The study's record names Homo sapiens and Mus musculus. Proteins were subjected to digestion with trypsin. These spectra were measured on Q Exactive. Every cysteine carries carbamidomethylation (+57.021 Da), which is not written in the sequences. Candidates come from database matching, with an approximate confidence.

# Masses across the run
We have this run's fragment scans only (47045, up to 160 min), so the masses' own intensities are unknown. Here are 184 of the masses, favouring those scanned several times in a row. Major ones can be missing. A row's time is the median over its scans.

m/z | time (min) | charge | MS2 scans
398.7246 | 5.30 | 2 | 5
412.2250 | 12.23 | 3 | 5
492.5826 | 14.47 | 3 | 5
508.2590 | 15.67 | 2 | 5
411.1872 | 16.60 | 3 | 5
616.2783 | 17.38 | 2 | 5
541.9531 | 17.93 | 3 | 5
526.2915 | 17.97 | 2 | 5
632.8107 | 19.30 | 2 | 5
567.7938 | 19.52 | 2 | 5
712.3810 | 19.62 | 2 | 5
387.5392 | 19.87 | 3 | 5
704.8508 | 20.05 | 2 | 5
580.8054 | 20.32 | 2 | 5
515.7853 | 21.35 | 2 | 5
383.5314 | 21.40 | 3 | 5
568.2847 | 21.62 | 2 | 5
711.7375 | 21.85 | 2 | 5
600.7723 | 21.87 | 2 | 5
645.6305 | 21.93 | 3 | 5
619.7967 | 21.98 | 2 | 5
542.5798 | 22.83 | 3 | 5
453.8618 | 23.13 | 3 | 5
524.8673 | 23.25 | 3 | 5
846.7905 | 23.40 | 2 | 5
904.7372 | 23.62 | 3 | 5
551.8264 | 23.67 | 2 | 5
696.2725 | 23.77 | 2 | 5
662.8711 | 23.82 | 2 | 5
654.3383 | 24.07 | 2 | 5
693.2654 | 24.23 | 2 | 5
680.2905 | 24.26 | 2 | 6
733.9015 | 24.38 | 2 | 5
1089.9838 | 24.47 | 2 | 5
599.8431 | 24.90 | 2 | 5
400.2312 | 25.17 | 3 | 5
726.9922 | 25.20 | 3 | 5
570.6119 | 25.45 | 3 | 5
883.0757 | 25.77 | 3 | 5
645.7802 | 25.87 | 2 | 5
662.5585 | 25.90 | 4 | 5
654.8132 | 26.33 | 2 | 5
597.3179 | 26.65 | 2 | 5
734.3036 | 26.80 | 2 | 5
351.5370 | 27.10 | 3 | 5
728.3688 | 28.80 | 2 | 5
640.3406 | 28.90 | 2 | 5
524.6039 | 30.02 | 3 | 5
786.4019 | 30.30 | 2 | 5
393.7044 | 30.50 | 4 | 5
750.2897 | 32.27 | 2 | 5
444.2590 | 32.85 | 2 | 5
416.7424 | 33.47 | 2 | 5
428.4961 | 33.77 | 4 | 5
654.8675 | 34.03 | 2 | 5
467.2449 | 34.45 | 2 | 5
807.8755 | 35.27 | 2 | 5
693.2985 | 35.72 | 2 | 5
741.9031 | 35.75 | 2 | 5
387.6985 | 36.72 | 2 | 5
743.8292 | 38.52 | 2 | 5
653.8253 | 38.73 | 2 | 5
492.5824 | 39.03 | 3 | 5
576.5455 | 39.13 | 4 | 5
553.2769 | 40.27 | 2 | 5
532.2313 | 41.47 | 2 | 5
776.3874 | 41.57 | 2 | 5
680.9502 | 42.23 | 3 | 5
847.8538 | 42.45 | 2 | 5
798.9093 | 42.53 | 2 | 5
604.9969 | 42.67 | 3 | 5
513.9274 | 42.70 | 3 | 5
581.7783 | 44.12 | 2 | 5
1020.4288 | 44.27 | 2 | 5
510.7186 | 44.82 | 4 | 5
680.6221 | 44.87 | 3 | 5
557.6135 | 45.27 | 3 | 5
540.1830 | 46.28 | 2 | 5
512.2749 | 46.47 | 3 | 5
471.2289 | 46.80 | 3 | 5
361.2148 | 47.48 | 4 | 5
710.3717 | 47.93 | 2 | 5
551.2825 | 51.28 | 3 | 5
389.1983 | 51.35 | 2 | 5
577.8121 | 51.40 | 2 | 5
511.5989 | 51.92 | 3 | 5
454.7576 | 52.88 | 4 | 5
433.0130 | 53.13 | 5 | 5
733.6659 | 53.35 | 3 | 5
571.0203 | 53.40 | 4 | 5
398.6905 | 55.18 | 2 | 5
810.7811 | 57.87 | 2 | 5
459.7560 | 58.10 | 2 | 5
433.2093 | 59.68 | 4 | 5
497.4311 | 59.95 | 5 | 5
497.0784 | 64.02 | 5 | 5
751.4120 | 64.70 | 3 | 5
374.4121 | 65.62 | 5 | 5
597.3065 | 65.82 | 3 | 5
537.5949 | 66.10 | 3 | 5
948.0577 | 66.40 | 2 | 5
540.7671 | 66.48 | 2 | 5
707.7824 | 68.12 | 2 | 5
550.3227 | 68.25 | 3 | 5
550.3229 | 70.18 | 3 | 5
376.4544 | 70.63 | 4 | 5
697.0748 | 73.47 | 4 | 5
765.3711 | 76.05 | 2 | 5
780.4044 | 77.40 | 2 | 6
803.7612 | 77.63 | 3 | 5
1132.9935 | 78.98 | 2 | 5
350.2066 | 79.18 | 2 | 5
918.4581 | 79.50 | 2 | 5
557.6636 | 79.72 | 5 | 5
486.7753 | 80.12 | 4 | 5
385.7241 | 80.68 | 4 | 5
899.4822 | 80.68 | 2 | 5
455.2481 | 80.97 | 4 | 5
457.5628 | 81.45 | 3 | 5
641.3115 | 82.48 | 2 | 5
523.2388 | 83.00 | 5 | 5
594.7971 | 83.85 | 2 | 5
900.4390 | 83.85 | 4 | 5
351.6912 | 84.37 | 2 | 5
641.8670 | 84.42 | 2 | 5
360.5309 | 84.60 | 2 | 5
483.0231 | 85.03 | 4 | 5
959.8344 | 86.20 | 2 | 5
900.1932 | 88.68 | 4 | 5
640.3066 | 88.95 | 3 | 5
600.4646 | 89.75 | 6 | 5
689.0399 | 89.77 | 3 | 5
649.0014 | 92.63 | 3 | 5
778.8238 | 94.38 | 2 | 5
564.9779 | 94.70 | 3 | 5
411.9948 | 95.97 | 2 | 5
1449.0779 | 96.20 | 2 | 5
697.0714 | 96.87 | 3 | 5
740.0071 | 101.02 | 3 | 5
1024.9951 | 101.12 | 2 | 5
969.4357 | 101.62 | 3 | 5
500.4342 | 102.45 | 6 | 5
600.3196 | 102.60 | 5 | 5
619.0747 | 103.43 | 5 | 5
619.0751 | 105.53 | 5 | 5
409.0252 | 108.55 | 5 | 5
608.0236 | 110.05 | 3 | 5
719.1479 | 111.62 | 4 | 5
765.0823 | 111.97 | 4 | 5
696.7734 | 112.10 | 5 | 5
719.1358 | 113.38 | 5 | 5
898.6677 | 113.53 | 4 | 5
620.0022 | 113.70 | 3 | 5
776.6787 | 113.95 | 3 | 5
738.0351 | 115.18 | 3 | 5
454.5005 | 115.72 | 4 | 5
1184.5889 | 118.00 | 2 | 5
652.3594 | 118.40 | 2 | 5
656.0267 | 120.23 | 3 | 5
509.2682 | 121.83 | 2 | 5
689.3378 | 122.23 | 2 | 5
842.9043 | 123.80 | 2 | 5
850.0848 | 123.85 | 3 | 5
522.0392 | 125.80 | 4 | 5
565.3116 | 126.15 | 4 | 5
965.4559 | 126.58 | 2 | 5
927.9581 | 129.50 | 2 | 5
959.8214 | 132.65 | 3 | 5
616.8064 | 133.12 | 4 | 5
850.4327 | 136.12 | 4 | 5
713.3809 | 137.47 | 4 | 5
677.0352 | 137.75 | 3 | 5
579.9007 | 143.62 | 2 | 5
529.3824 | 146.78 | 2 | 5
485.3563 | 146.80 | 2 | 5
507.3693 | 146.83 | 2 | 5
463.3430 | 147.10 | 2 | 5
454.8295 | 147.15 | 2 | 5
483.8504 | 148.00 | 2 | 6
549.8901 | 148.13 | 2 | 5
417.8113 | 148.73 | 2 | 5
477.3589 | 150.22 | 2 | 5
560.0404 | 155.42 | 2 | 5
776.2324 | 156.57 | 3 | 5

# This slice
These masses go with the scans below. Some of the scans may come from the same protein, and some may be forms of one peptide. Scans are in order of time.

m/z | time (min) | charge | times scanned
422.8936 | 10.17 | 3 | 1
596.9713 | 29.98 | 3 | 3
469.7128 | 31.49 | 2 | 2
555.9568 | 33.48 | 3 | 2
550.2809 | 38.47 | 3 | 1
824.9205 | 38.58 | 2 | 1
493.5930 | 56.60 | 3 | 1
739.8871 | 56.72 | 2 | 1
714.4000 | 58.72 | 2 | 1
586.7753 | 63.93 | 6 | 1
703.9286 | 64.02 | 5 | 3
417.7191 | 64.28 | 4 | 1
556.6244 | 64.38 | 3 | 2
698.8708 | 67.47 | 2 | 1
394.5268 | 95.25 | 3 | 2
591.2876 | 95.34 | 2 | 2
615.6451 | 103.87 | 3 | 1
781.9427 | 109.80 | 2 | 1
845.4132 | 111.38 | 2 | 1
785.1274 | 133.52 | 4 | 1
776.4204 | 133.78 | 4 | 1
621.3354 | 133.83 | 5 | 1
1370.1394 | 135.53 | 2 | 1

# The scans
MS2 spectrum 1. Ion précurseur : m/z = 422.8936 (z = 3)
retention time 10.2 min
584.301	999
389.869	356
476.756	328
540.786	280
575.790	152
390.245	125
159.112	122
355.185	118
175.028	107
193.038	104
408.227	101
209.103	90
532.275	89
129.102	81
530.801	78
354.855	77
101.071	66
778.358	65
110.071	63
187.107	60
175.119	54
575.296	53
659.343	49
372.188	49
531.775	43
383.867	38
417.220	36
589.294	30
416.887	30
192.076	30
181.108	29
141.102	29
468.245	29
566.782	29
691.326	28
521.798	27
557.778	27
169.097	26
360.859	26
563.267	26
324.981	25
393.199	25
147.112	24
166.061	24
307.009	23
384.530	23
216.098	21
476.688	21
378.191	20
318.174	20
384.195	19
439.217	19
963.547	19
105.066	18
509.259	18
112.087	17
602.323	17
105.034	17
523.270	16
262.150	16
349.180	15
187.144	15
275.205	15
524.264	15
Peptide call: VSQHRGPDKSR
ID confidence: 0.99
Other possibilities: n/a
Source protein: G patch domain-containing protein 1 (GPATCH1, Q9BRR8)
Peak identities: 584.301 = y10^2, 389.869 = y10^3, 476.756 = y8^2, 540.786 = y9^2, 575.790 = y10-NH3^2, 390.245 = y3, 159.112 = a2, 408.227 = y7^2, 532.275 = y9-NH3^2, 101.071 = imm Q, 110.071 = imm H, 187.107 = b2, 175.119 = y1, 575.296 = y10-H2O^2, 659.343 = y6, 531.775 = y9-H2O^2, 417.220 = parent-NH3^3, 416.887 = parent-H2O^3, 468.245 = y8-NH3^2, 169.097 = b2-H2O, 360.859 = y9^3, 216.098 = int. SQ, 318.174 = y8^3, 439.217 = b8^2, 509.259 = int. SQHR, 112.087 = imm R-NH3, 602.323 = y5, 262.150 = y2

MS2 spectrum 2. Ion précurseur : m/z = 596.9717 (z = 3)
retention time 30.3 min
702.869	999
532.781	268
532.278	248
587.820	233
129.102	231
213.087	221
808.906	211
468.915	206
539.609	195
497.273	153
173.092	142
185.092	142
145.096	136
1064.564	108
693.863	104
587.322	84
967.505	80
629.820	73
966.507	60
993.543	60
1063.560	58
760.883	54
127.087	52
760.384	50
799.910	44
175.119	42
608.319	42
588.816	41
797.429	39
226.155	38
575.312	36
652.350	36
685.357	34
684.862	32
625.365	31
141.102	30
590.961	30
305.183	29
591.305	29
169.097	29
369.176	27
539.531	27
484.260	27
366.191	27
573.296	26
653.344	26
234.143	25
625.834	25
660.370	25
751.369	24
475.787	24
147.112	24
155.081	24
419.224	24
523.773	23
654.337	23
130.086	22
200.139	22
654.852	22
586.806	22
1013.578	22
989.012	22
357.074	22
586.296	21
Peptide call: ATPDPGTHSKHQLNASK
ID confidence: 0.99
Other possibilities: n/a
Source protein: G patch domain-containing protein 1 (GPATCH1, Q9BRR8)
Peak identities: 702.869 = y13^2, 129.102 = y1-H2O, 808.906 = y15^2, 539.609 = y15^3, 173.092 = b2, 145.096 = a2, 693.863 = y13-H2O^2, 760.883 = y14^2 M+1, 760.384 = y14^2, 799.910 = y15-H2O^2, 797.429 = y7, 575.312 = y10^2, 590.961 = parent-H2O^3, 305.183 = y3, 591.305 = parent-NH3^3, 573.296 = y16^3, 234.143 = y2, 625.834 = y11^2, 660.370 = y6, 751.369 = y14-H2O^2, 147.112 = y1, 155.081 = b2-H2O, 419.224 = y4, 654.337 = y12^2, 130.086 = y1-NH3

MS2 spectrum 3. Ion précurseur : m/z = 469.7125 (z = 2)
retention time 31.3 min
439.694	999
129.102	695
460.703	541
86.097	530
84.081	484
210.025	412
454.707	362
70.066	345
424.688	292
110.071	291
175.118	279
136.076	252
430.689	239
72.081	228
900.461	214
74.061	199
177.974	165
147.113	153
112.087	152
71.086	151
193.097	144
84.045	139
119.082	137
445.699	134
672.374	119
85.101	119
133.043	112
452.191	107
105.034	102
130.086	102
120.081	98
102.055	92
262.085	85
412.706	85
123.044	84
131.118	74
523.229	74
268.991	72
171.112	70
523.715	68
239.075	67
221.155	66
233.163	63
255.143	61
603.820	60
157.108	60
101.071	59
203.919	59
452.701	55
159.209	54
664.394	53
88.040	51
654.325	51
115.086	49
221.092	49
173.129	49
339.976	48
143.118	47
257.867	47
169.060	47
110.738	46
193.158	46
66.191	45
Peptide call: no reliable match

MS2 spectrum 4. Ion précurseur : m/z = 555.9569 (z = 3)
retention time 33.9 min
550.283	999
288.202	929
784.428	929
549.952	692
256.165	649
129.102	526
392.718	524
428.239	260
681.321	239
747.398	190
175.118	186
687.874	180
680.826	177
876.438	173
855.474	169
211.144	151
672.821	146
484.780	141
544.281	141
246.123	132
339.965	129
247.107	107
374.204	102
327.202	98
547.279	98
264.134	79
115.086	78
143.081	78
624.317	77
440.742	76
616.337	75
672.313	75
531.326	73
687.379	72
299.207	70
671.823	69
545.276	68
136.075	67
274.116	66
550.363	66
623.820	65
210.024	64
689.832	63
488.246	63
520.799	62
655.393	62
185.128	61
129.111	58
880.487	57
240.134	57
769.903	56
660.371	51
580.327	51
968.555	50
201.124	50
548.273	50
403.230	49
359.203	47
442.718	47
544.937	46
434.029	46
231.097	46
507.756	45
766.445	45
Peptide call: QYKNQKESEKDLR
ID confidence: 0.99
Other possibilities: n/a
Source protein: G patch domain-containing protein 1 (GPATCH1, Q9BRR8)
Peak identities: 550.283 = parent-NH3^3, 288.202 = y2, 549.952 = parent-H2O^3, 681.321 = b11-NH3^2, 747.398 = y6, 175.118 = y1, 687.874 = y11^2, 680.826 = b11-H2O^2, 876.438 = y7, 374.204 = y6^2, 264.134 = a2, 624.317 = y10^2 M+1, 531.326 = y4, 136.075 = imm Y, 274.116 = b2-H2O, 623.820 = y10^2, 689.832 = b11^2, 660.371 = y5, 403.230 = y3
Probably mixed in: AALAPAKESPR (2+, m/z 555.82): 143.081 = b2, 256.165 = b3, 327.202 = b4, 359.203 = y3, 488.246 = y4, 616.337 = y5, 687.379 = y6, 784.428 = y7, 968.555 = y9

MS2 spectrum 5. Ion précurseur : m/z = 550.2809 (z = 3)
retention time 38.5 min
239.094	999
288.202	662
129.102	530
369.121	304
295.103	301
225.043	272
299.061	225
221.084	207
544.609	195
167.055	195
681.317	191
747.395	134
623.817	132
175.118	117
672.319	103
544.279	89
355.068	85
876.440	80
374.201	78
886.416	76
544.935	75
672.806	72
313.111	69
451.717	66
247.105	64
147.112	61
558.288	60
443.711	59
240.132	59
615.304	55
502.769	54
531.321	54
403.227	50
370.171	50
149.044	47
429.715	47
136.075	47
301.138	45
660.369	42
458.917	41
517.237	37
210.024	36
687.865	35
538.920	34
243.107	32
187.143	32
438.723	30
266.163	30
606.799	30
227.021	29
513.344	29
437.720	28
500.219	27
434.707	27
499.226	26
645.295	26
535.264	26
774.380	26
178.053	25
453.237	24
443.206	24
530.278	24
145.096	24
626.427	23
Against scan 4, this peptide measures about 17.03 Da lighter. Recurring here: that scan's y3, y4, y5, y6, y6^2, y7, y10^2 and y11^2. Moved by the same mass, divided by the ion's charge: that scan's b11^2 to 681.317.
Peptide call: [Gln->pyro-Glu]-QYKNQKESEKDLR
ID confidence: 0.99
Other possibilities: n/a
Source protein: G patch domain-containing protein 1 (GPATCH1, Q9BRR8)
Peak identities: 288.202 = y2, 544.609 = parent-NH3^3, 681.317 = b11^2, 747.395 = y6, 623.817 = y10^2, 175.118 = y1, 672.319 = b11-H2O^2, 544.279 = parent-H2O^3, 876.440 = y7, 374.201 = y6^2, 672.806 = b11-NH3^2, 451.717 = b7^2, 247.105 = a2, 558.288 = y9-NH3^2, 615.304 = y10-NH3^2, 502.769 = y8^2, 531.321 = y4, 403.227 = y3, 429.715 = y7-H2O^2, 136.075 = imm Y, 660.369 = y5, 517.237 = b4, 687.865 = y11^2, 438.723 = y7^2, 266.163 = y4^2, 499.226 = b4-H2O, 645.295 = b5, 443.206 = b7-NH3^2

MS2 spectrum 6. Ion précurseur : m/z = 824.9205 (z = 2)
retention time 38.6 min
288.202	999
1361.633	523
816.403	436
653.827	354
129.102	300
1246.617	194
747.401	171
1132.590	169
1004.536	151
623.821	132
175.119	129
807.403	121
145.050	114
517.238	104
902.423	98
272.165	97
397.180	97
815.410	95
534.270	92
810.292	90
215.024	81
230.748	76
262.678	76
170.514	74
The same neutral mass as scan 5, at another charge and at about the same time. The peaks in common include that scan's b4, y1, y2, y6 and y10^2.
Peptide call: [Gln->pyro-Glu]-QYKNQKESEKDLR
ID confidence: 0.99
Other possibilities: n/a
Source protein: G patch domain-containing protein 1 (GPATCH1, Q9BRR8)
Peak identities: 288.202 = y2, 1361.633 = b11, 816.403 = parent-NH3^2, 1246.617 = b10, 747.401 = y6, 1132.590 = y9, 1004.536 = y8, 623.821 = y10^2, 175.119 = y1, 517.238 = b4, 902.423 = b7, 534.270 = int. YKNQ

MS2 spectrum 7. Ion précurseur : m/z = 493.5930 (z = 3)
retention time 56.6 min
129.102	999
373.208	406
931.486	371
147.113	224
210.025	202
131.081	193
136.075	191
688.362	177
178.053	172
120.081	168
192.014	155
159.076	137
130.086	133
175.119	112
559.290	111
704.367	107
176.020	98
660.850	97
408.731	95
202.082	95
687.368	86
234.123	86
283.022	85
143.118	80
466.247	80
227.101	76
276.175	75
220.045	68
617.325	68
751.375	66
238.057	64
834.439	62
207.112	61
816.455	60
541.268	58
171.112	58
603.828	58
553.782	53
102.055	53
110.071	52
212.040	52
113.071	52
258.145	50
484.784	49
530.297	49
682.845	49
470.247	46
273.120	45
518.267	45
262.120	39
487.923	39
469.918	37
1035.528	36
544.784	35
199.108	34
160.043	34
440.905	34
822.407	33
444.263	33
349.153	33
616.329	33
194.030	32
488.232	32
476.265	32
Peptide call: ASNFKPFAKDPEK
ID confidence: 0.99
Other possibilities: n/a
Source protein: G patch domain-containing protein 1 (GPATCH1, Q9BRR8)
Peak identities: 129.102 = y1-H2O, 373.208 = y3, 931.486 = y8, 147.113 = y1, 131.081 = a2, 120.081 = imm F, 159.076 = b2, 130.086 = y1-NH3, 559.290 = int. PFAKD, 704.367 = y12^2, 660.850 = y11^2, 687.368 = y6, 466.247 = y8^2, 834.439 = y7, 603.828 = y10^2, 553.782 = b10^2, 102.055 = imm E, 258.145 = y2-H2O, 530.297 = y9^2, 273.120 = b3, 544.784 = b10-H2O^2, 440.905 = y11^3, 444.263 = int. KPFA, 349.153 = int. SNF, 616.329 = y5, 488.232 = y4

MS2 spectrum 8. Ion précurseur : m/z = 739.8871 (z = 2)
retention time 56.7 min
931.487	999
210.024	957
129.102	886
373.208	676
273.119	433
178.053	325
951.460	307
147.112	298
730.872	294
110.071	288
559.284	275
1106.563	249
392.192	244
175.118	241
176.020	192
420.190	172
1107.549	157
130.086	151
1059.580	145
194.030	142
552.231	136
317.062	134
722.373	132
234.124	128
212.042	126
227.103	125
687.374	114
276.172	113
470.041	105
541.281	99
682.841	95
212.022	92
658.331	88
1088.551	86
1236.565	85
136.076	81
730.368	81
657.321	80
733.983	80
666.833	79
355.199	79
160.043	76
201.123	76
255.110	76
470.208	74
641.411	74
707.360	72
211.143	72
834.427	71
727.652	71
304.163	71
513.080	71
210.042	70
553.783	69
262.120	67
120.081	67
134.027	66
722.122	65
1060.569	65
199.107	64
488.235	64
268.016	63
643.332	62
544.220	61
The same neutral mass as scan 7, at another charge and at about the same time. Shared peaks include that scan's b3, b10^2, y1, y3, y4, y6, y7 and y8.
Peptide call: ASNFKPFAKDPEK
ID confidence: 0.99
Other possibilities: n/a
Source protein: G patch domain-containing protein 1 (GPATCH1, Q9BRR8)
Peak identities: 931.487 = y8, 129.102 = y1-H2O, 373.208 = y3, 273.119 = b3, 147.112 = y1, 730.872 = parent-H2O^2, 559.284 = int. PFAKD, 1106.563 = b10, 392.192 = a4, 420.190 = b4, 130.086 = y1-NH3, 1059.580 = y9, 687.374 = y6, 1088.551 = b10-H2O, 666.833 = b12^2, 355.199 = y3-H2O, 255.110 = b3-H2O, 834.427 = y7, 553.783 = b10^2, 120.081 = imm F, 488.235 = y4

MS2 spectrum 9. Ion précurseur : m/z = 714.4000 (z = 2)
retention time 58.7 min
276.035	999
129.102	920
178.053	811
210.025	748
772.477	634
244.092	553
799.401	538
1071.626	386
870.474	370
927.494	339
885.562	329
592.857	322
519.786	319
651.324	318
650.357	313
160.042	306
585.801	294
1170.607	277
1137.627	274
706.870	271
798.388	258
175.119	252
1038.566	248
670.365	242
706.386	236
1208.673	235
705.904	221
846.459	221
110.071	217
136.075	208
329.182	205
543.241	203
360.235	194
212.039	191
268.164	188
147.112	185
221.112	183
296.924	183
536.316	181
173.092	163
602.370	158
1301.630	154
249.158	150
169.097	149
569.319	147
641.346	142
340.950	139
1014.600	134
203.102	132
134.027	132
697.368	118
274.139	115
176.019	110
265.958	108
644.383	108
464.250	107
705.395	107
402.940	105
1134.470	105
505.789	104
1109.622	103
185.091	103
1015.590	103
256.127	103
Peptide call: AGDLGEIGLNKGRK
ID confidence: 0.99
Other possibilities: n/a
Source protein: G patch domain-containing protein 1 (GPATCH1, Q9BRR8)
Peak identities: 129.102 = y1-H2O, 772.477 = y7, 244.092 = b3, 1071.626 = y10, 885.562 = y8, 592.857 = y11^2, 670.365 = y13-NH3^2, 543.241 = b6, 360.235 = y3, 147.112 = y1, 536.316 = y10^2, 602.370 = y5, 641.346 = b13^2, 1014.600 = y9, 705.395 = parent-H2O^2

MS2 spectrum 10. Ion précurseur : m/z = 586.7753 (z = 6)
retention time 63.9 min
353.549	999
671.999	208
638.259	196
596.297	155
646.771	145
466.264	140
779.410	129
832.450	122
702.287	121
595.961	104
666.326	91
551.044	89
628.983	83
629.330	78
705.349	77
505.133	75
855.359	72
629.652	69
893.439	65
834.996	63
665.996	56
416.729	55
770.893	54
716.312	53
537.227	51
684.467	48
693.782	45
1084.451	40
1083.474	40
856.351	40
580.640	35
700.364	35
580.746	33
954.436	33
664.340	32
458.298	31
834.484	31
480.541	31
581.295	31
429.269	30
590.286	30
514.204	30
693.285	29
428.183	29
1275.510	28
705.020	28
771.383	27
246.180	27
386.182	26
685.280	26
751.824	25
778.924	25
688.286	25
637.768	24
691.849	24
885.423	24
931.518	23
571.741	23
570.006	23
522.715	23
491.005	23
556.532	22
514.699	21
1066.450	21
Peptide call: FTHAKEEDDSDQVEVPRDQENDVGDKQSAVK
ID confidence: 0.90
Other possibilities: n/a
Source protein: G patch domain-containing protein 1 (GPATCH1, Q9BRR8)
Peak identities: 671.999 = y18^3, 638.259 = b11^2, 596.297 = y16^3 M+1, 466.264 = y9^2, 832.450 = y8, 702.287 = b12^2, 595.961 = y16^3, 628.983 = y17^3, 893.439 = y16^2, 416.729 = y8^2, 537.227 = b9^2, 693.782 = b12-H2O^2 M+1, 580.746 = b10^2, 693.285 = b12-H2O^2, 1275.510 = b11, 705.020 = y19^3, 246.180 = y2, 386.182 = b3, 751.824 = b13^2, 931.518 = y9, 571.741 = b10-H2O^2

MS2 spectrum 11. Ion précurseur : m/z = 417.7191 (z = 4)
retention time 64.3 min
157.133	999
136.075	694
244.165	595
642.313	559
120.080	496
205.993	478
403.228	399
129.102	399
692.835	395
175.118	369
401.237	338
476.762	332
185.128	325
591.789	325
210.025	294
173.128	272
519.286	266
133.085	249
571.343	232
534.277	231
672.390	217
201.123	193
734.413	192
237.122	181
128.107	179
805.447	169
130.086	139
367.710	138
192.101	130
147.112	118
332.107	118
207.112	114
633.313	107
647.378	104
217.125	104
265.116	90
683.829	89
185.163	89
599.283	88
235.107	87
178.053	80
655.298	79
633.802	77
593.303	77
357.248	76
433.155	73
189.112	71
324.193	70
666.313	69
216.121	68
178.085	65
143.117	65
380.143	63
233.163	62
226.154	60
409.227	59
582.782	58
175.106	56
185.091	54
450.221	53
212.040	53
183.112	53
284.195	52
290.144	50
Peptide call: AIVTTDDFASKTKDR
ID confidence: 0.99
Other possibilities: n/a
Source protein: G patch domain-containing protein 1 (GPATCH1, Q9BRR8)
Peak identities: 157.133 = a2, 642.313 = y11^2, 120.080 = imm F, 403.228 = y7^2, 692.835 = y12^2, 175.118 = y1, 476.762 = y8^2, 185.128 = b2, 591.789 = y10^2, 173.128 = int. VT-CO, 519.286 = y4, 534.277 = y9^2, 201.123 = int. VT, 734.413 = y6, 805.447 = y7, 367.710 = y6^2, 332.107 = int. TDD, 633.313 = y11-H2O^2, 647.378 = y5, 683.829 = y12-H2O^2, 633.802 = y11-NH3^2, 433.155 = int. TTDD, 324.193 = y5^2, 582.782 = y10-H2O^2, 183.112 = int. VT-H2O, 284.195 = b3, 290.144 = y2

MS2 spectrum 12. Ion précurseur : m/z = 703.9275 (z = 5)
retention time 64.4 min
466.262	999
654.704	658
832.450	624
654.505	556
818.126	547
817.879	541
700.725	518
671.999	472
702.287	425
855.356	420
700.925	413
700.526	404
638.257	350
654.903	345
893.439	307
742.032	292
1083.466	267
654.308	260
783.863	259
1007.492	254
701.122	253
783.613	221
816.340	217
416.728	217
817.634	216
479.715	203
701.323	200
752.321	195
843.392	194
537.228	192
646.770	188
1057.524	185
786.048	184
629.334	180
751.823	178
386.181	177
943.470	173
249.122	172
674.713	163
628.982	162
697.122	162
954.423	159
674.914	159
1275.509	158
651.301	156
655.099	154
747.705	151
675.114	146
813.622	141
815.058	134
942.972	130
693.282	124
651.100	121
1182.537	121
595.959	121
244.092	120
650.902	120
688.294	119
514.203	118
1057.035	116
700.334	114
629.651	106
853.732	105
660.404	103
Same neutral mass as scan 10, at another charge and at about the same time. Recurring here: scan 10's b13^2, y8, y8^2, y9^2, y16^2, y16^3, y17^3 and y18^3.
Peptide call: FTHAKEEDDSDQVEVPRDQENDVGDKQSAVK
ID confidence: 0.90
Other possibilities: n/a
Source protein: G patch domain-containing protein 1 (GPATCH1, Q9BRR8)
Peak identities: 466.262 = y9^2, 654.704 = y29^5 M+2, 832.450 = y8, 654.505 = y29^5 M+1, 700.725 = parent-NH3^5 M+1, 671.999 = y18^3, 702.287 = b12^2, 700.925 = parent-NH3^5 M+2, 700.526 = parent-NH3^5, 638.257 = b11^2, 654.903 = y29^5 M+3, 893.439 = y16^2, 654.308 = y29^5, 1007.492 = y18^2, 701.122 = parent-NH3^5 M+3, 816.340 = b14^2, 416.728 = y8^2, 479.715 = b8^2, 752.321 = b13^2 M+1, 843.392 = b7, 537.228 = b9^2, 786.048 = y21^3, 751.823 = b13^2, 386.181 = b3, 943.470 = y17^2 M+1, 249.122 = b2, 628.982 = y17^3, 1275.509 = b11, 747.705 = y20^3, 815.058 = y22^3, 942.972 = y17^2, 693.282 = b12-H2O^2, 595.959 = y16^3, 244.092 = int. DQ, 1057.035 = y19^2, 660.404 = y6

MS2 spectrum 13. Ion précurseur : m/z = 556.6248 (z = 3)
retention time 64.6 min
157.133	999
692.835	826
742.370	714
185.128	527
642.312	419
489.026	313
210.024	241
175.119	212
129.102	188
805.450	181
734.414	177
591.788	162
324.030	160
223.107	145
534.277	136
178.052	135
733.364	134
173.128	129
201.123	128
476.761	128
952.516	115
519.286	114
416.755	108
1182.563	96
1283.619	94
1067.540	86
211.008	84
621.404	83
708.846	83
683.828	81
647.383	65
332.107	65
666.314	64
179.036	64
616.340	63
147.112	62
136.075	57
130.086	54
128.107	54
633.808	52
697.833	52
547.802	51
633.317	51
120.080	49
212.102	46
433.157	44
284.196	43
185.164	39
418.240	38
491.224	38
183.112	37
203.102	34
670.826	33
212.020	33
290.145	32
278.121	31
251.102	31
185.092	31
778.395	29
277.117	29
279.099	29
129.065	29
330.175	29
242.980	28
Same neutral mass as scan 11, at another charge and at about the same time. Recurring here: scan 11's y5, y6, y7, y8^2, y9^2, y10^2, y11^2 and y12^2.
Peptide call: AIVTTDDFASKTKDR
ID confidence: 0.99
Other possibilities: n/a
Source protein: G patch domain-containing protein 1 (GPATCH1, Q9BRR8)
Peak identities: 157.133 = a2, 692.835 = y12^2, 742.370 = y13^2, 185.128 = b2, 642.312 = y11^2, 175.119 = y1, 805.450 = y7, 734.414 = y6, 591.788 = y10^2, 534.277 = y9^2, 733.364 = y13-H2O^2, 173.128 = int. VT-CO, 201.123 = int. VT, 476.761 = y8^2, 952.516 = y8, 519.286 = y4, 1182.563 = y10, 1283.619 = y11, 1067.540 = y9, 683.828 = y12-H2O^2, 647.383 = y5, 332.107 = int. TDD, 120.080 = imm F, 433.157 = int. TTDD, 284.196 = b3, 418.240 = y3, 183.112 = int. VT-H2O, 203.102 = int. TT, 290.145 = y2, 185.092 = int. TT-H2O

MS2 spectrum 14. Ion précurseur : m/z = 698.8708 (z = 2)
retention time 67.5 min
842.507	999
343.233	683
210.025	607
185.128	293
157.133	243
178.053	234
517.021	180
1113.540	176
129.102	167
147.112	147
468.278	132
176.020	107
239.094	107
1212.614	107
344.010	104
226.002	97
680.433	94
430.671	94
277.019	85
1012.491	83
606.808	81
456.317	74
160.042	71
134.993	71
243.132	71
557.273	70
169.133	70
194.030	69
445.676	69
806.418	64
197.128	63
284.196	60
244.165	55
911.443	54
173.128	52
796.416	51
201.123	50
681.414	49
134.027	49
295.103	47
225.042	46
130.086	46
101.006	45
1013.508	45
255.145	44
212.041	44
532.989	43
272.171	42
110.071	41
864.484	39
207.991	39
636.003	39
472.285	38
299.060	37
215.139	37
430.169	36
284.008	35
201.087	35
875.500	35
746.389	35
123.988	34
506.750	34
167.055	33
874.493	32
Against scan 11, this peptide measures about 271.12 Da lighter. The peaks in common include that scan's b2 and b3. Shifted by that mass, divided by the ion's charge: that scan's y11^2 to 506.750 (y9^2 here), y12^2 to 557.273 (y10^2 here).
Peptide call: AIVTTDDFASKTK
ID confidence: 0.99
Other possibilities: n/a
Source protein: G patch domain-containing protein 1 (GPATCH1, Q9BRR8)
Peak identities: 185.128 = b2, 157.133 = a2, 1113.540 = y10, 129.102 = y1-H2O, 147.112 = y1, 468.278 = b5-H2O, 1212.614 = y11, 1012.491 = y9, 606.808 = y11^2, 557.273 = y10^2, 284.196 = b3, 911.443 = y8, 796.416 = y7, 130.086 = y1-NH3, 506.750 = y9^2

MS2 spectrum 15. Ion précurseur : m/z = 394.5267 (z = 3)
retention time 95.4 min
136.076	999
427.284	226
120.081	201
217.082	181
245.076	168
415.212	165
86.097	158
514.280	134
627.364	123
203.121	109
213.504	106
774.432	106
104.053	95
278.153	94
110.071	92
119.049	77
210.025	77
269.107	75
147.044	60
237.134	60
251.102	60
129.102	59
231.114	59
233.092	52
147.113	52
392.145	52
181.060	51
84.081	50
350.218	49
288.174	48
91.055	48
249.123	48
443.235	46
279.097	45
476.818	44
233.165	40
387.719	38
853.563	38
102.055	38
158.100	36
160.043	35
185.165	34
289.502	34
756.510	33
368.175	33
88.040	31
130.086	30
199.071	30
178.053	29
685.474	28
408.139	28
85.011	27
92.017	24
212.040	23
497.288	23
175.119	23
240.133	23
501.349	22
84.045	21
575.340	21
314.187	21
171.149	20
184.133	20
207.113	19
Peptide call: YDEFLVHMK
ID confidence: 0.99
Other possibilities: n/a
Source protein: G patch domain-containing protein 1 (GPATCH1, Q9BRR8)
Peak identities: 136.076 = imm Y, 120.081 = imm F, 217.082 = int. DE-CO, 245.076 = int. DE, 415.212 = y3, 86.097 = imm L/I, 514.280 = y4, 627.364 = y5, 774.432 = y6, 104.053 = imm M, 278.153 = y2, 110.071 = imm H, 269.107 = int. HM, 237.134 = int. VH, 251.102 = a2, 129.102 = y1-H2O, 147.113 = y1, 392.145 = int. DEF, 84.081 = imm K-NH3, 350.218 = int. LVH, 443.235 = y7-H2O^2, 279.097 = b2, 387.719 = y6^2, 102.055 = imm E, 368.175 = int. VHM, 88.040 = imm D, 130.086 = y1-NH3, 408.139 = b3, 497.288 = int. FLVH, 84.045 = imm E-H2O, 314.187 = y5^2

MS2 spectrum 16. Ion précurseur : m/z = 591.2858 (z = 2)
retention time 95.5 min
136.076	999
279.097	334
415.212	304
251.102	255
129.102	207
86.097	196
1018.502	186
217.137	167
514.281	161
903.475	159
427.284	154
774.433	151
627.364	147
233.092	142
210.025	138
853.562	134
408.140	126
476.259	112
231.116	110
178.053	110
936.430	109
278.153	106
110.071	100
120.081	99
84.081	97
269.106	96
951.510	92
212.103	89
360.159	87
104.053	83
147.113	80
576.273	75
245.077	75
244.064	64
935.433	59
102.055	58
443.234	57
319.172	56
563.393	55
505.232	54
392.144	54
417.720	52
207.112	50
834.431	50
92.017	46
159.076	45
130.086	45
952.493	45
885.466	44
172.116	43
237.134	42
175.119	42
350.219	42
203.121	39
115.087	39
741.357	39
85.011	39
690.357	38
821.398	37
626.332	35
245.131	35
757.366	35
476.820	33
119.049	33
Same neutral mass as scan 15, at another charge and at about the same time. Shared peaks include that scan's b2, b3, y1, y2, y3, y4, y5 and y6.
Peptide call: YDEFLVHMK
ID confidence: 0.99
Other possibilities: n/a
Source protein: G patch domain-containing protein 1 (GPATCH1, Q9BRR8)
Peak identities: 136.076 = imm Y, 279.097 = b2, 415.212 = y3, 251.102 = a2, 129.102 = y1-H2O, 86.097 = imm L/I, 1018.502 = y8, 514.281 = y4, 903.475 = y7, 774.433 = y6, 627.364 = y5, 408.140 = b3, 278.153 = y2, 110.071 = imm H, 120.081 = imm F, 84.081 = imm K-NH3, 269.106 = int. HM, 104.053 = imm M, 147.113 = y1, 245.077 = int. DE, 102.055 = imm E, 443.234 = y7-H2O^2, 505.232 = int. DEFL, 392.144 = int. DEF, 130.086 = y1-NH3, 885.466 = y7-H2O, 237.134 = int. VH, 350.219 = int. LVH

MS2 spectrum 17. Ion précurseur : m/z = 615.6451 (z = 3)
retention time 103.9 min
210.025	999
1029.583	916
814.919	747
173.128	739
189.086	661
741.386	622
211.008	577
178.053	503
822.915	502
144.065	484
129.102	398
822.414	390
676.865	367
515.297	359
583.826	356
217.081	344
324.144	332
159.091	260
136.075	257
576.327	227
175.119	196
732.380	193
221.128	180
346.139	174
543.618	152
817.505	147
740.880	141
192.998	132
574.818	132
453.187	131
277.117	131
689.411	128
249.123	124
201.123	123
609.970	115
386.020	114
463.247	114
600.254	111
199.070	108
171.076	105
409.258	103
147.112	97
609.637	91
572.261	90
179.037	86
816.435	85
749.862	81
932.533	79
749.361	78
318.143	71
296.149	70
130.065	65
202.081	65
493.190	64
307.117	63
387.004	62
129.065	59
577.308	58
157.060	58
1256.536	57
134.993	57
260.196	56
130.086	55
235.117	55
Peptide call: DTFEWHPDKLLCKR
ID confidence: 0.99
Other possibilities: n/a
Source protein: G patch domain-containing protein 1 (GPATCH1, Q9BRR8)
Peak identities: 1029.583 = y8, 814.919 = y12^2, 189.086 = a2, 741.386 = y11^2, 676.865 = y10^2, 515.297 = y8^2, 583.826 = y9^2, 217.081 = b2, 324.144 = int. WH, 159.091 = imm W, 576.327 = y4, 175.119 = y1, 732.380 = y11-H2O^2, 221.128 = int. TF-CO, 346.139 = b3-H2O, 543.618 = y12^3, 817.505 = y6, 574.818 = y9-H2O^2, 453.187 = int. EWH, 277.117 = int. FE, 689.411 = y5, 249.123 = int. TF, 609.970 = parent-NH3^3, 463.247 = y3, 600.254 = int. FEWH, 199.070 = b2-H2O, 409.258 = y6^2, 609.637 = parent-H2O^3, 932.533 = y7, 296.149 = int. WH-CO, 493.190 = b4, 235.117 = int. HP

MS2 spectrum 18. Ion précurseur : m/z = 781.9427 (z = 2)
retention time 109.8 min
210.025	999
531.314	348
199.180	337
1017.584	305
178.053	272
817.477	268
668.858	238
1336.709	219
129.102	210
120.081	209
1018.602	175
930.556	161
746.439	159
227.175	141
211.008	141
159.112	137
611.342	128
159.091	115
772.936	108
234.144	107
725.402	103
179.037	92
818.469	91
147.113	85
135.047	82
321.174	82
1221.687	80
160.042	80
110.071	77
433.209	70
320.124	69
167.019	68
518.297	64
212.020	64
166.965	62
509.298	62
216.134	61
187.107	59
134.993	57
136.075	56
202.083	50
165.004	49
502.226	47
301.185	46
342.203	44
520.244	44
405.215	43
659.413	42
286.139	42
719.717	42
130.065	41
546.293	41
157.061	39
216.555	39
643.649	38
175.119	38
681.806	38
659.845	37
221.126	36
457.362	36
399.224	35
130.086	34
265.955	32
Peptide call: ILDGFSLASKPLSSK
ID confidence: 0.99
Other possibilities: n/a
Source protein: G patch domain-containing protein 1 (GPATCH1, Q9BRR8)
Peak identities: 531.314 = y5, 199.180 = a2, 1017.584 = y10, 817.477 = y8, 668.858 = y13^2, 1336.709 = y13, 129.102 = y1-H2O, 120.081 = imm F, 930.556 = y9, 746.439 = y7, 227.175 = b2, 611.342 = y12^2, 772.936 = parent-H2O^2, 234.144 = y2, 725.402 = y14^2, 147.113 = y1, 321.174 = y3, 1221.687 = y12, 433.209 = int. LDGF, 320.124 = int. DGF, 518.297 = a5, 509.298 = y10^2, 216.134 = y2-H2O, 342.203 = b3, 405.215 = int. GFSL, 659.413 = y6, 286.139 = int. LDG, 546.293 = b5, 659.845 = y13-H2O^2, 399.224 = b4, 130.086 = y1-NH3

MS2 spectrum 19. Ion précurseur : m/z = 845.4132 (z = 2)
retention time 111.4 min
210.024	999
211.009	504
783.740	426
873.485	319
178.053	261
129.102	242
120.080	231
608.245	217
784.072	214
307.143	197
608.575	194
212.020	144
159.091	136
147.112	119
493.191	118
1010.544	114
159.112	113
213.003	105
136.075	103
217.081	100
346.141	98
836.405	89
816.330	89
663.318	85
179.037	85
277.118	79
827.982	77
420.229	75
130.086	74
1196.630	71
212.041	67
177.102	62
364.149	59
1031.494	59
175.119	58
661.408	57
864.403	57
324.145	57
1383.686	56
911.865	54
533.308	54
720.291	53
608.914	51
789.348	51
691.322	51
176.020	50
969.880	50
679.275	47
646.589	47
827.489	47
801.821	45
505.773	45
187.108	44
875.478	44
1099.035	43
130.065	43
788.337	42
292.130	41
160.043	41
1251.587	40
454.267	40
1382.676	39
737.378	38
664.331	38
Peptide call: DTFEWHPDKLLCK as its M+1 isotope
ID confidence: 0.99
Other possibilities: n/a
Source protein: G patch domain-containing protein 1 (GPATCH1, Q9BRR8)
Peak identities: 873.485 = y7, 129.102 = y1-H2O, 120.080 = imm F, 307.143 = y2, 159.091 = imm W, 147.112 = y1, 493.191 = b4, 1010.544 = y8, 217.081 = b2, 346.141 = b3-H2O, 836.405 = parent-NH3^2, 816.330 = b6, 420.229 = y3, 130.086 = y1-NH3, 1196.630 = y9, 364.149 = b3, 661.408 = y5, 1383.686 = b11 M+1, 533.308 = y4, 679.275 = b5, 505.773 = y8^2, 788.337 = a6, 1251.587 = b10-H2O, 454.267 = int. PDKL, 1382.676 = b11

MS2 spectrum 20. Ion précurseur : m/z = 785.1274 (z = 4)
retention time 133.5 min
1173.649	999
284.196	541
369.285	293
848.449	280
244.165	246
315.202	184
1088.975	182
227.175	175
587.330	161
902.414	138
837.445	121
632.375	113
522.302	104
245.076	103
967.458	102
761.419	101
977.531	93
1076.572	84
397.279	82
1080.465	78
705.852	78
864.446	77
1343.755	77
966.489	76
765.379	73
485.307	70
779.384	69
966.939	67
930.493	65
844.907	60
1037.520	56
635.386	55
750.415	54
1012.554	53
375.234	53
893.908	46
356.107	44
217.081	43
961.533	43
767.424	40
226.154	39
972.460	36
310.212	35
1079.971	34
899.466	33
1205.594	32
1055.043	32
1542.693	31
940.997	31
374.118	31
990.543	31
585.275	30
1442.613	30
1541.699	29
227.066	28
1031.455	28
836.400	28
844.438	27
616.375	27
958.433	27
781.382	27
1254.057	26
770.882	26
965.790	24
Peptide call: QNRADKSVLGPEDFMDEEDLSEFGIAPK
ID confidence: 0.99
Other possibilities: n/a
Source protein: G patch domain-containing protein 1 (GPATCH1, Q9BRR8)
Peak identities: 848.449 = y8, 244.165 = y2, 315.202 = y3, 1088.975 = b19^2, 902.414 = b16^2, 632.375 = y6, 761.419 = y7, 1080.465 = b19-NH3^2, 705.852 = b13^2, 485.307 = y5, 779.384 = b14^2, 966.939 = b17^2, 844.907 = b15^2, 1012.554 = b9, 893.908 = b16-NH3^2, 356.107 = int. DEE-H2O, 961.533 = y9, 226.154 = y2-H2O, 1079.971 = b19-H2O^2, 899.466 = b8, 1205.594 = y11, 374.118 = int. DEE, 585.275 = b5, 1031.455 = b18^2, 836.400 = b15-NH3^2, 958.433 = b17-NH3^2, 965.790 = y26^3
Probably mixed in: ALVLDCHYPEDEVGQEDEAESDIFSIR (4+, m/z 784.86): 284.196 = b3, 375.234 = y3, 397.279 = b4, 522.302 = y4, 635.386 = y5, 750.415 = y6, 837.445 = y7, 966.489 = y8, 972.460 = b8, 1037.520 = y9, 1442.613 = b12, 1541.699 = b13

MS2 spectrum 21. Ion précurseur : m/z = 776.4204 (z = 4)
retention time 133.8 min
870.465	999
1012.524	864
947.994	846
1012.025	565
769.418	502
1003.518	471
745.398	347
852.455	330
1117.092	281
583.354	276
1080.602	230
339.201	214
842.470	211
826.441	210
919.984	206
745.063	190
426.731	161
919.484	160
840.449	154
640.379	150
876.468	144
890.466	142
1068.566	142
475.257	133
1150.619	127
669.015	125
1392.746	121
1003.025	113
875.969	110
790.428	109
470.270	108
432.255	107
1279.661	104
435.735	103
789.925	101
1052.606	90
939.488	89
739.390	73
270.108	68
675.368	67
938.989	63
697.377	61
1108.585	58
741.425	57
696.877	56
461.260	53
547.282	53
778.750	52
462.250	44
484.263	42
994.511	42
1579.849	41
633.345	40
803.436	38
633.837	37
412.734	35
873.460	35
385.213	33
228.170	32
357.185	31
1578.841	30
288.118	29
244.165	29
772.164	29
Peptide call: RAELLGETPIQGSATSVLEFLSQKDKER
ID confidence: 0.99
Other possibilities: n/a
Source protein: G patch domain-containing protein 1 (GPATCH1, Q9BRR8)
Peak identities: 870.465 = b8, 1012.524 = y18^2 M+1, 947.994 = y17^2, 1012.025 = y18^2, 769.418 = b7, 1003.518 = y18-NH3^2, 745.398 = y20^3 M+1, 852.455 = b8-H2O, 1117.092 = y20^2, 583.354 = b5, 1080.602 = b10, 339.201 = int. PIQ, 842.470 = a8, 919.984 = y16^2 M+1, 745.063 = y20^3, 426.731 = b8-H2O^2, 919.484 = y16^2, 840.449 = y14^2, 640.379 = b6, 876.468 = y15^2 M+1, 890.466 = y7, 1068.566 = y19^2, 475.257 = b9-H2O^2, 1150.619 = y9, 1392.746 = y11, 1003.025 = y18-H2O^2, 875.969 = y15^2, 790.428 = y13^2 M+1, 470.270 = b4, 432.255 = y3, 1279.661 = y10, 435.735 = b8^2, 789.925 = y13^2, 1052.606 = a10, 939.488 = y17-NH3^2, 270.108 = int. GET-H2O, 938.989 = y17-H2O^2, 697.377 = y11^2 M+1, 1108.585 = y20-NH3^2, 741.425 = a7, 696.877 = y11^2, 547.282 = y4, 778.750 = y21^3, 484.263 = b9^2, 1579.849 = y13 M+1, 633.345 = b12^2, 803.436 = y6, 385.213 = b7^2, 357.185 = b3, 1578.841 = y13, 288.118 = int. GET, 772.164 = parent-NH3^4

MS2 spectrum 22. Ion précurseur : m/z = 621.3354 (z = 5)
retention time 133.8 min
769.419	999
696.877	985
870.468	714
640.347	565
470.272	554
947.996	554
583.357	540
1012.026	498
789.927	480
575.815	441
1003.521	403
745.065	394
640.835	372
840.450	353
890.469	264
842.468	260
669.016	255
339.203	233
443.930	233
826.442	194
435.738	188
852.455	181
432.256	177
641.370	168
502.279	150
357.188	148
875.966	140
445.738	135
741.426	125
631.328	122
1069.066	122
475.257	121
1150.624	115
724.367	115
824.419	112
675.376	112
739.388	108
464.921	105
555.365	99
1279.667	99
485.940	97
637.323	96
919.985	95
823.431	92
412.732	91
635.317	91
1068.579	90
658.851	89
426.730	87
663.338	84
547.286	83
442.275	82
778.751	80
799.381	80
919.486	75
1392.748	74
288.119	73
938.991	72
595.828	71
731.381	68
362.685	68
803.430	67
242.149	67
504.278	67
The same neutral mass as scan 21, in a different charge state and at about the same time. The peaks in common include scan 21's y13^2, y14^2, y15^2, y16^2, y17^2, y18^2, y20^3 and y21^3.
Peptide call: RAELLGETPIQGSATSVLEFLSQKDKER
ID confidence: 0.99
Other possibilities: n/a
Source protein: G patch domain-containing protein 1 (GPATCH1, Q9BRR8)
Peak identities: 769.419 = b7, 696.877 = y11^2, 870.468 = b8, 470.272 = b4, 947.996 = y17^2, 583.357 = b5, 1012.026 = y18^2, 789.927 = y13^2, 575.815 = y9^2, 1003.521 = y18-NH3^2, 745.065 = y20^3, 840.450 = y14^2, 890.469 = y7, 842.468 = a8, 339.203 = int. PIQ, 435.738 = b8^2, 852.455 = b8-H2O, 432.256 = y3, 502.279 = y8^2, 357.188 = b3, 875.966 = y15^2, 445.738 = y7^2, 741.426 = a7, 631.328 = y10-H2O^2, 475.257 = b9-H2O^2, 1150.624 = y9, 675.376 = y5, 464.921 = y11^3, 555.365 = a5, 1279.667 = y10, 919.985 = y16^2 M+1, 426.730 = b8-H2O^2, 547.286 = y4, 442.275 = a4, 778.751 = y21^3, 919.486 = y16^2, 1392.748 = y11, 288.119 = int. GET, 938.991 = y17-H2O^2, 595.828 = b11-H2O^2, 803.430 = y6, 242.149 = int. IQ

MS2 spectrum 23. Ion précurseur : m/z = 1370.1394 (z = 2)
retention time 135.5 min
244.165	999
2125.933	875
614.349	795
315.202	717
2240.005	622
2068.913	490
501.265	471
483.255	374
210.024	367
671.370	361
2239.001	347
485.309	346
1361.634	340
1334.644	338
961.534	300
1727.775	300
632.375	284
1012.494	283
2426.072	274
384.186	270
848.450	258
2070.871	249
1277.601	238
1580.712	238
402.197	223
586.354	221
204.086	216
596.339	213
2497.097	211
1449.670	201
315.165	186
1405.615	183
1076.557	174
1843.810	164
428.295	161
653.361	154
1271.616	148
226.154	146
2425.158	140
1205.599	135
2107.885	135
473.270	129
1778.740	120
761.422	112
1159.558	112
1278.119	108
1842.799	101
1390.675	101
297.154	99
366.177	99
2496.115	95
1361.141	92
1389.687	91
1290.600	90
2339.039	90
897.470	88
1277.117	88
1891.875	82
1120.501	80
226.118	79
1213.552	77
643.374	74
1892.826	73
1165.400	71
Against scan 20, the neutral mass is about 398.22 Da lighter. The peaks in common include that scan's y2, y3, y5, y6, y7, y8, y9 and y11. Moved by the same mass: that scan's b9 to 614.349 (b6 here).
Peptide call: ADKSVLGPEDFMDEEDLSEFGIAPK
ID confidence: 0.99
Other possibilities: n/a
Source protein: G patch domain-containing protein 1 (GPATCH1, Q9BRR8)
Peak identities: 244.165 = y2, 2125.933 = y19, 614.349 = b6, 315.202 = y3, 2240.005 = y20 M+1, 2068.913 = y18, 501.265 = b5, 483.255 = b5-H2O, 671.370 = b7, 2239.001 = y20, 485.309 = y5, 1361.634 = parent-NH3^2, 1334.644 = y12, 961.534 = y9, 1727.775 = y15, 632.375 = y6, 1012.494 = b10, 384.186 = b4-H2O, 848.450 = y8, 1580.712 = y14, 402.197 = b4, 586.354 = a6, 596.339 = b6-H2O, 2497.097 = b23 M+1, 1449.670 = y13, 315.165 = b3, 1405.615 = b13, 1076.557 = y10, 1843.810 = y16 M+1, 653.361 = b7-H2O, 226.154 = y2-H2O, 1205.599 = y11, 2107.885 = b19, 473.270 = a5, 1778.740 = b16, 761.422 = y7, 1159.558 = b11, 1842.799 = y16, 297.154 = b3-H2O, 2496.115 = b23, 1361.141 = parent-H2O^2, 1290.600 = b12, 897.470 = b9, 1277.117 = y23^2, 643.374 = a7

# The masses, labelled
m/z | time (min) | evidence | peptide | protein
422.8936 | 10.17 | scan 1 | VSQHRGPDKSR | GPATCH1
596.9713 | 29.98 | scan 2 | ATPDPGTHSKHQLNASK | GPATCH1
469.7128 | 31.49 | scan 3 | not assigned | -
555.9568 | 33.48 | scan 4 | QYKNQKESEKDLR | GPATCH1
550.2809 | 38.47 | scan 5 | [Gln->pyro-Glu]-QYKNQKESEKDLR | GPATCH1
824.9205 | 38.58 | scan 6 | [Gln->pyro-Glu]-QYKNQKESEKDLR | GPATCH1
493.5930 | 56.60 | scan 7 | ASNFKPFAKDPEK | GPATCH1
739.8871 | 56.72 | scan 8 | ASNFKPFAKDPEK | GPATCH1
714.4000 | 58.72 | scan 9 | AGDLGEIGLNKGRK | GPATCH1
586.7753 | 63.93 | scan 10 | FTHAKEEDDSDQVEVPRDQENDVGDKQSAVK | GPATCH1
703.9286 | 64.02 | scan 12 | FTHAKEEDDSDQVEVPRDQENDVGDKQSAVK | GPATCH1
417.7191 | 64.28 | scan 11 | AIVTTDDFASKTKDR | GPATCH1
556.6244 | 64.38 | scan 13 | AIVTTDDFASKTKDR | GPATCH1
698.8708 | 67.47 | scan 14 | AIVTTDDFASKTK | GPATCH1
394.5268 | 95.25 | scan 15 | YDEFLVHMK | GPATCH1
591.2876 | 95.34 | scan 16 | YDEFLVHMK | GPATCH1
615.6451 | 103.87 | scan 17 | DTFEWHPDKLLCKR | GPATCH1
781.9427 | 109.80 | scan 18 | ILDGFSLASKPLSSK | GPATCH1
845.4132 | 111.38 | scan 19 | DTFEWHPDKLLCK as its M+1 isotope | GPATCH1
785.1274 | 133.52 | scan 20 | QNRADKSVLGPEDFMDEEDLSEFGIAPK | GPATCH1
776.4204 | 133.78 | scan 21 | RAELLGETPIQGSATSVLEFLSQKDKER | GPATCH1
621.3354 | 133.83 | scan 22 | RAELLGETPIQGSATSVLEFLSQKDKER | GPATCH1
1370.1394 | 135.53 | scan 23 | ADKSVLGPEDFMDEEDLSEFGIAPK | GPATCH1

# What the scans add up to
- Scans 1, 2, 4, 5, 6, 7, 8, 9, 10, 11, 12, 13, 14, 15, 16, 17, 18, 19, 20, 21, 22 and 23: 15 peptides of G patch domain-containing protein 1 (GPATCH1, Q9BRR8). These scans cover residues 81-123, 265-278, 328-340, 345-359, 401-445, 500-512, 516-524, 569-599, 609-622 and 669-679 of its 931 residues.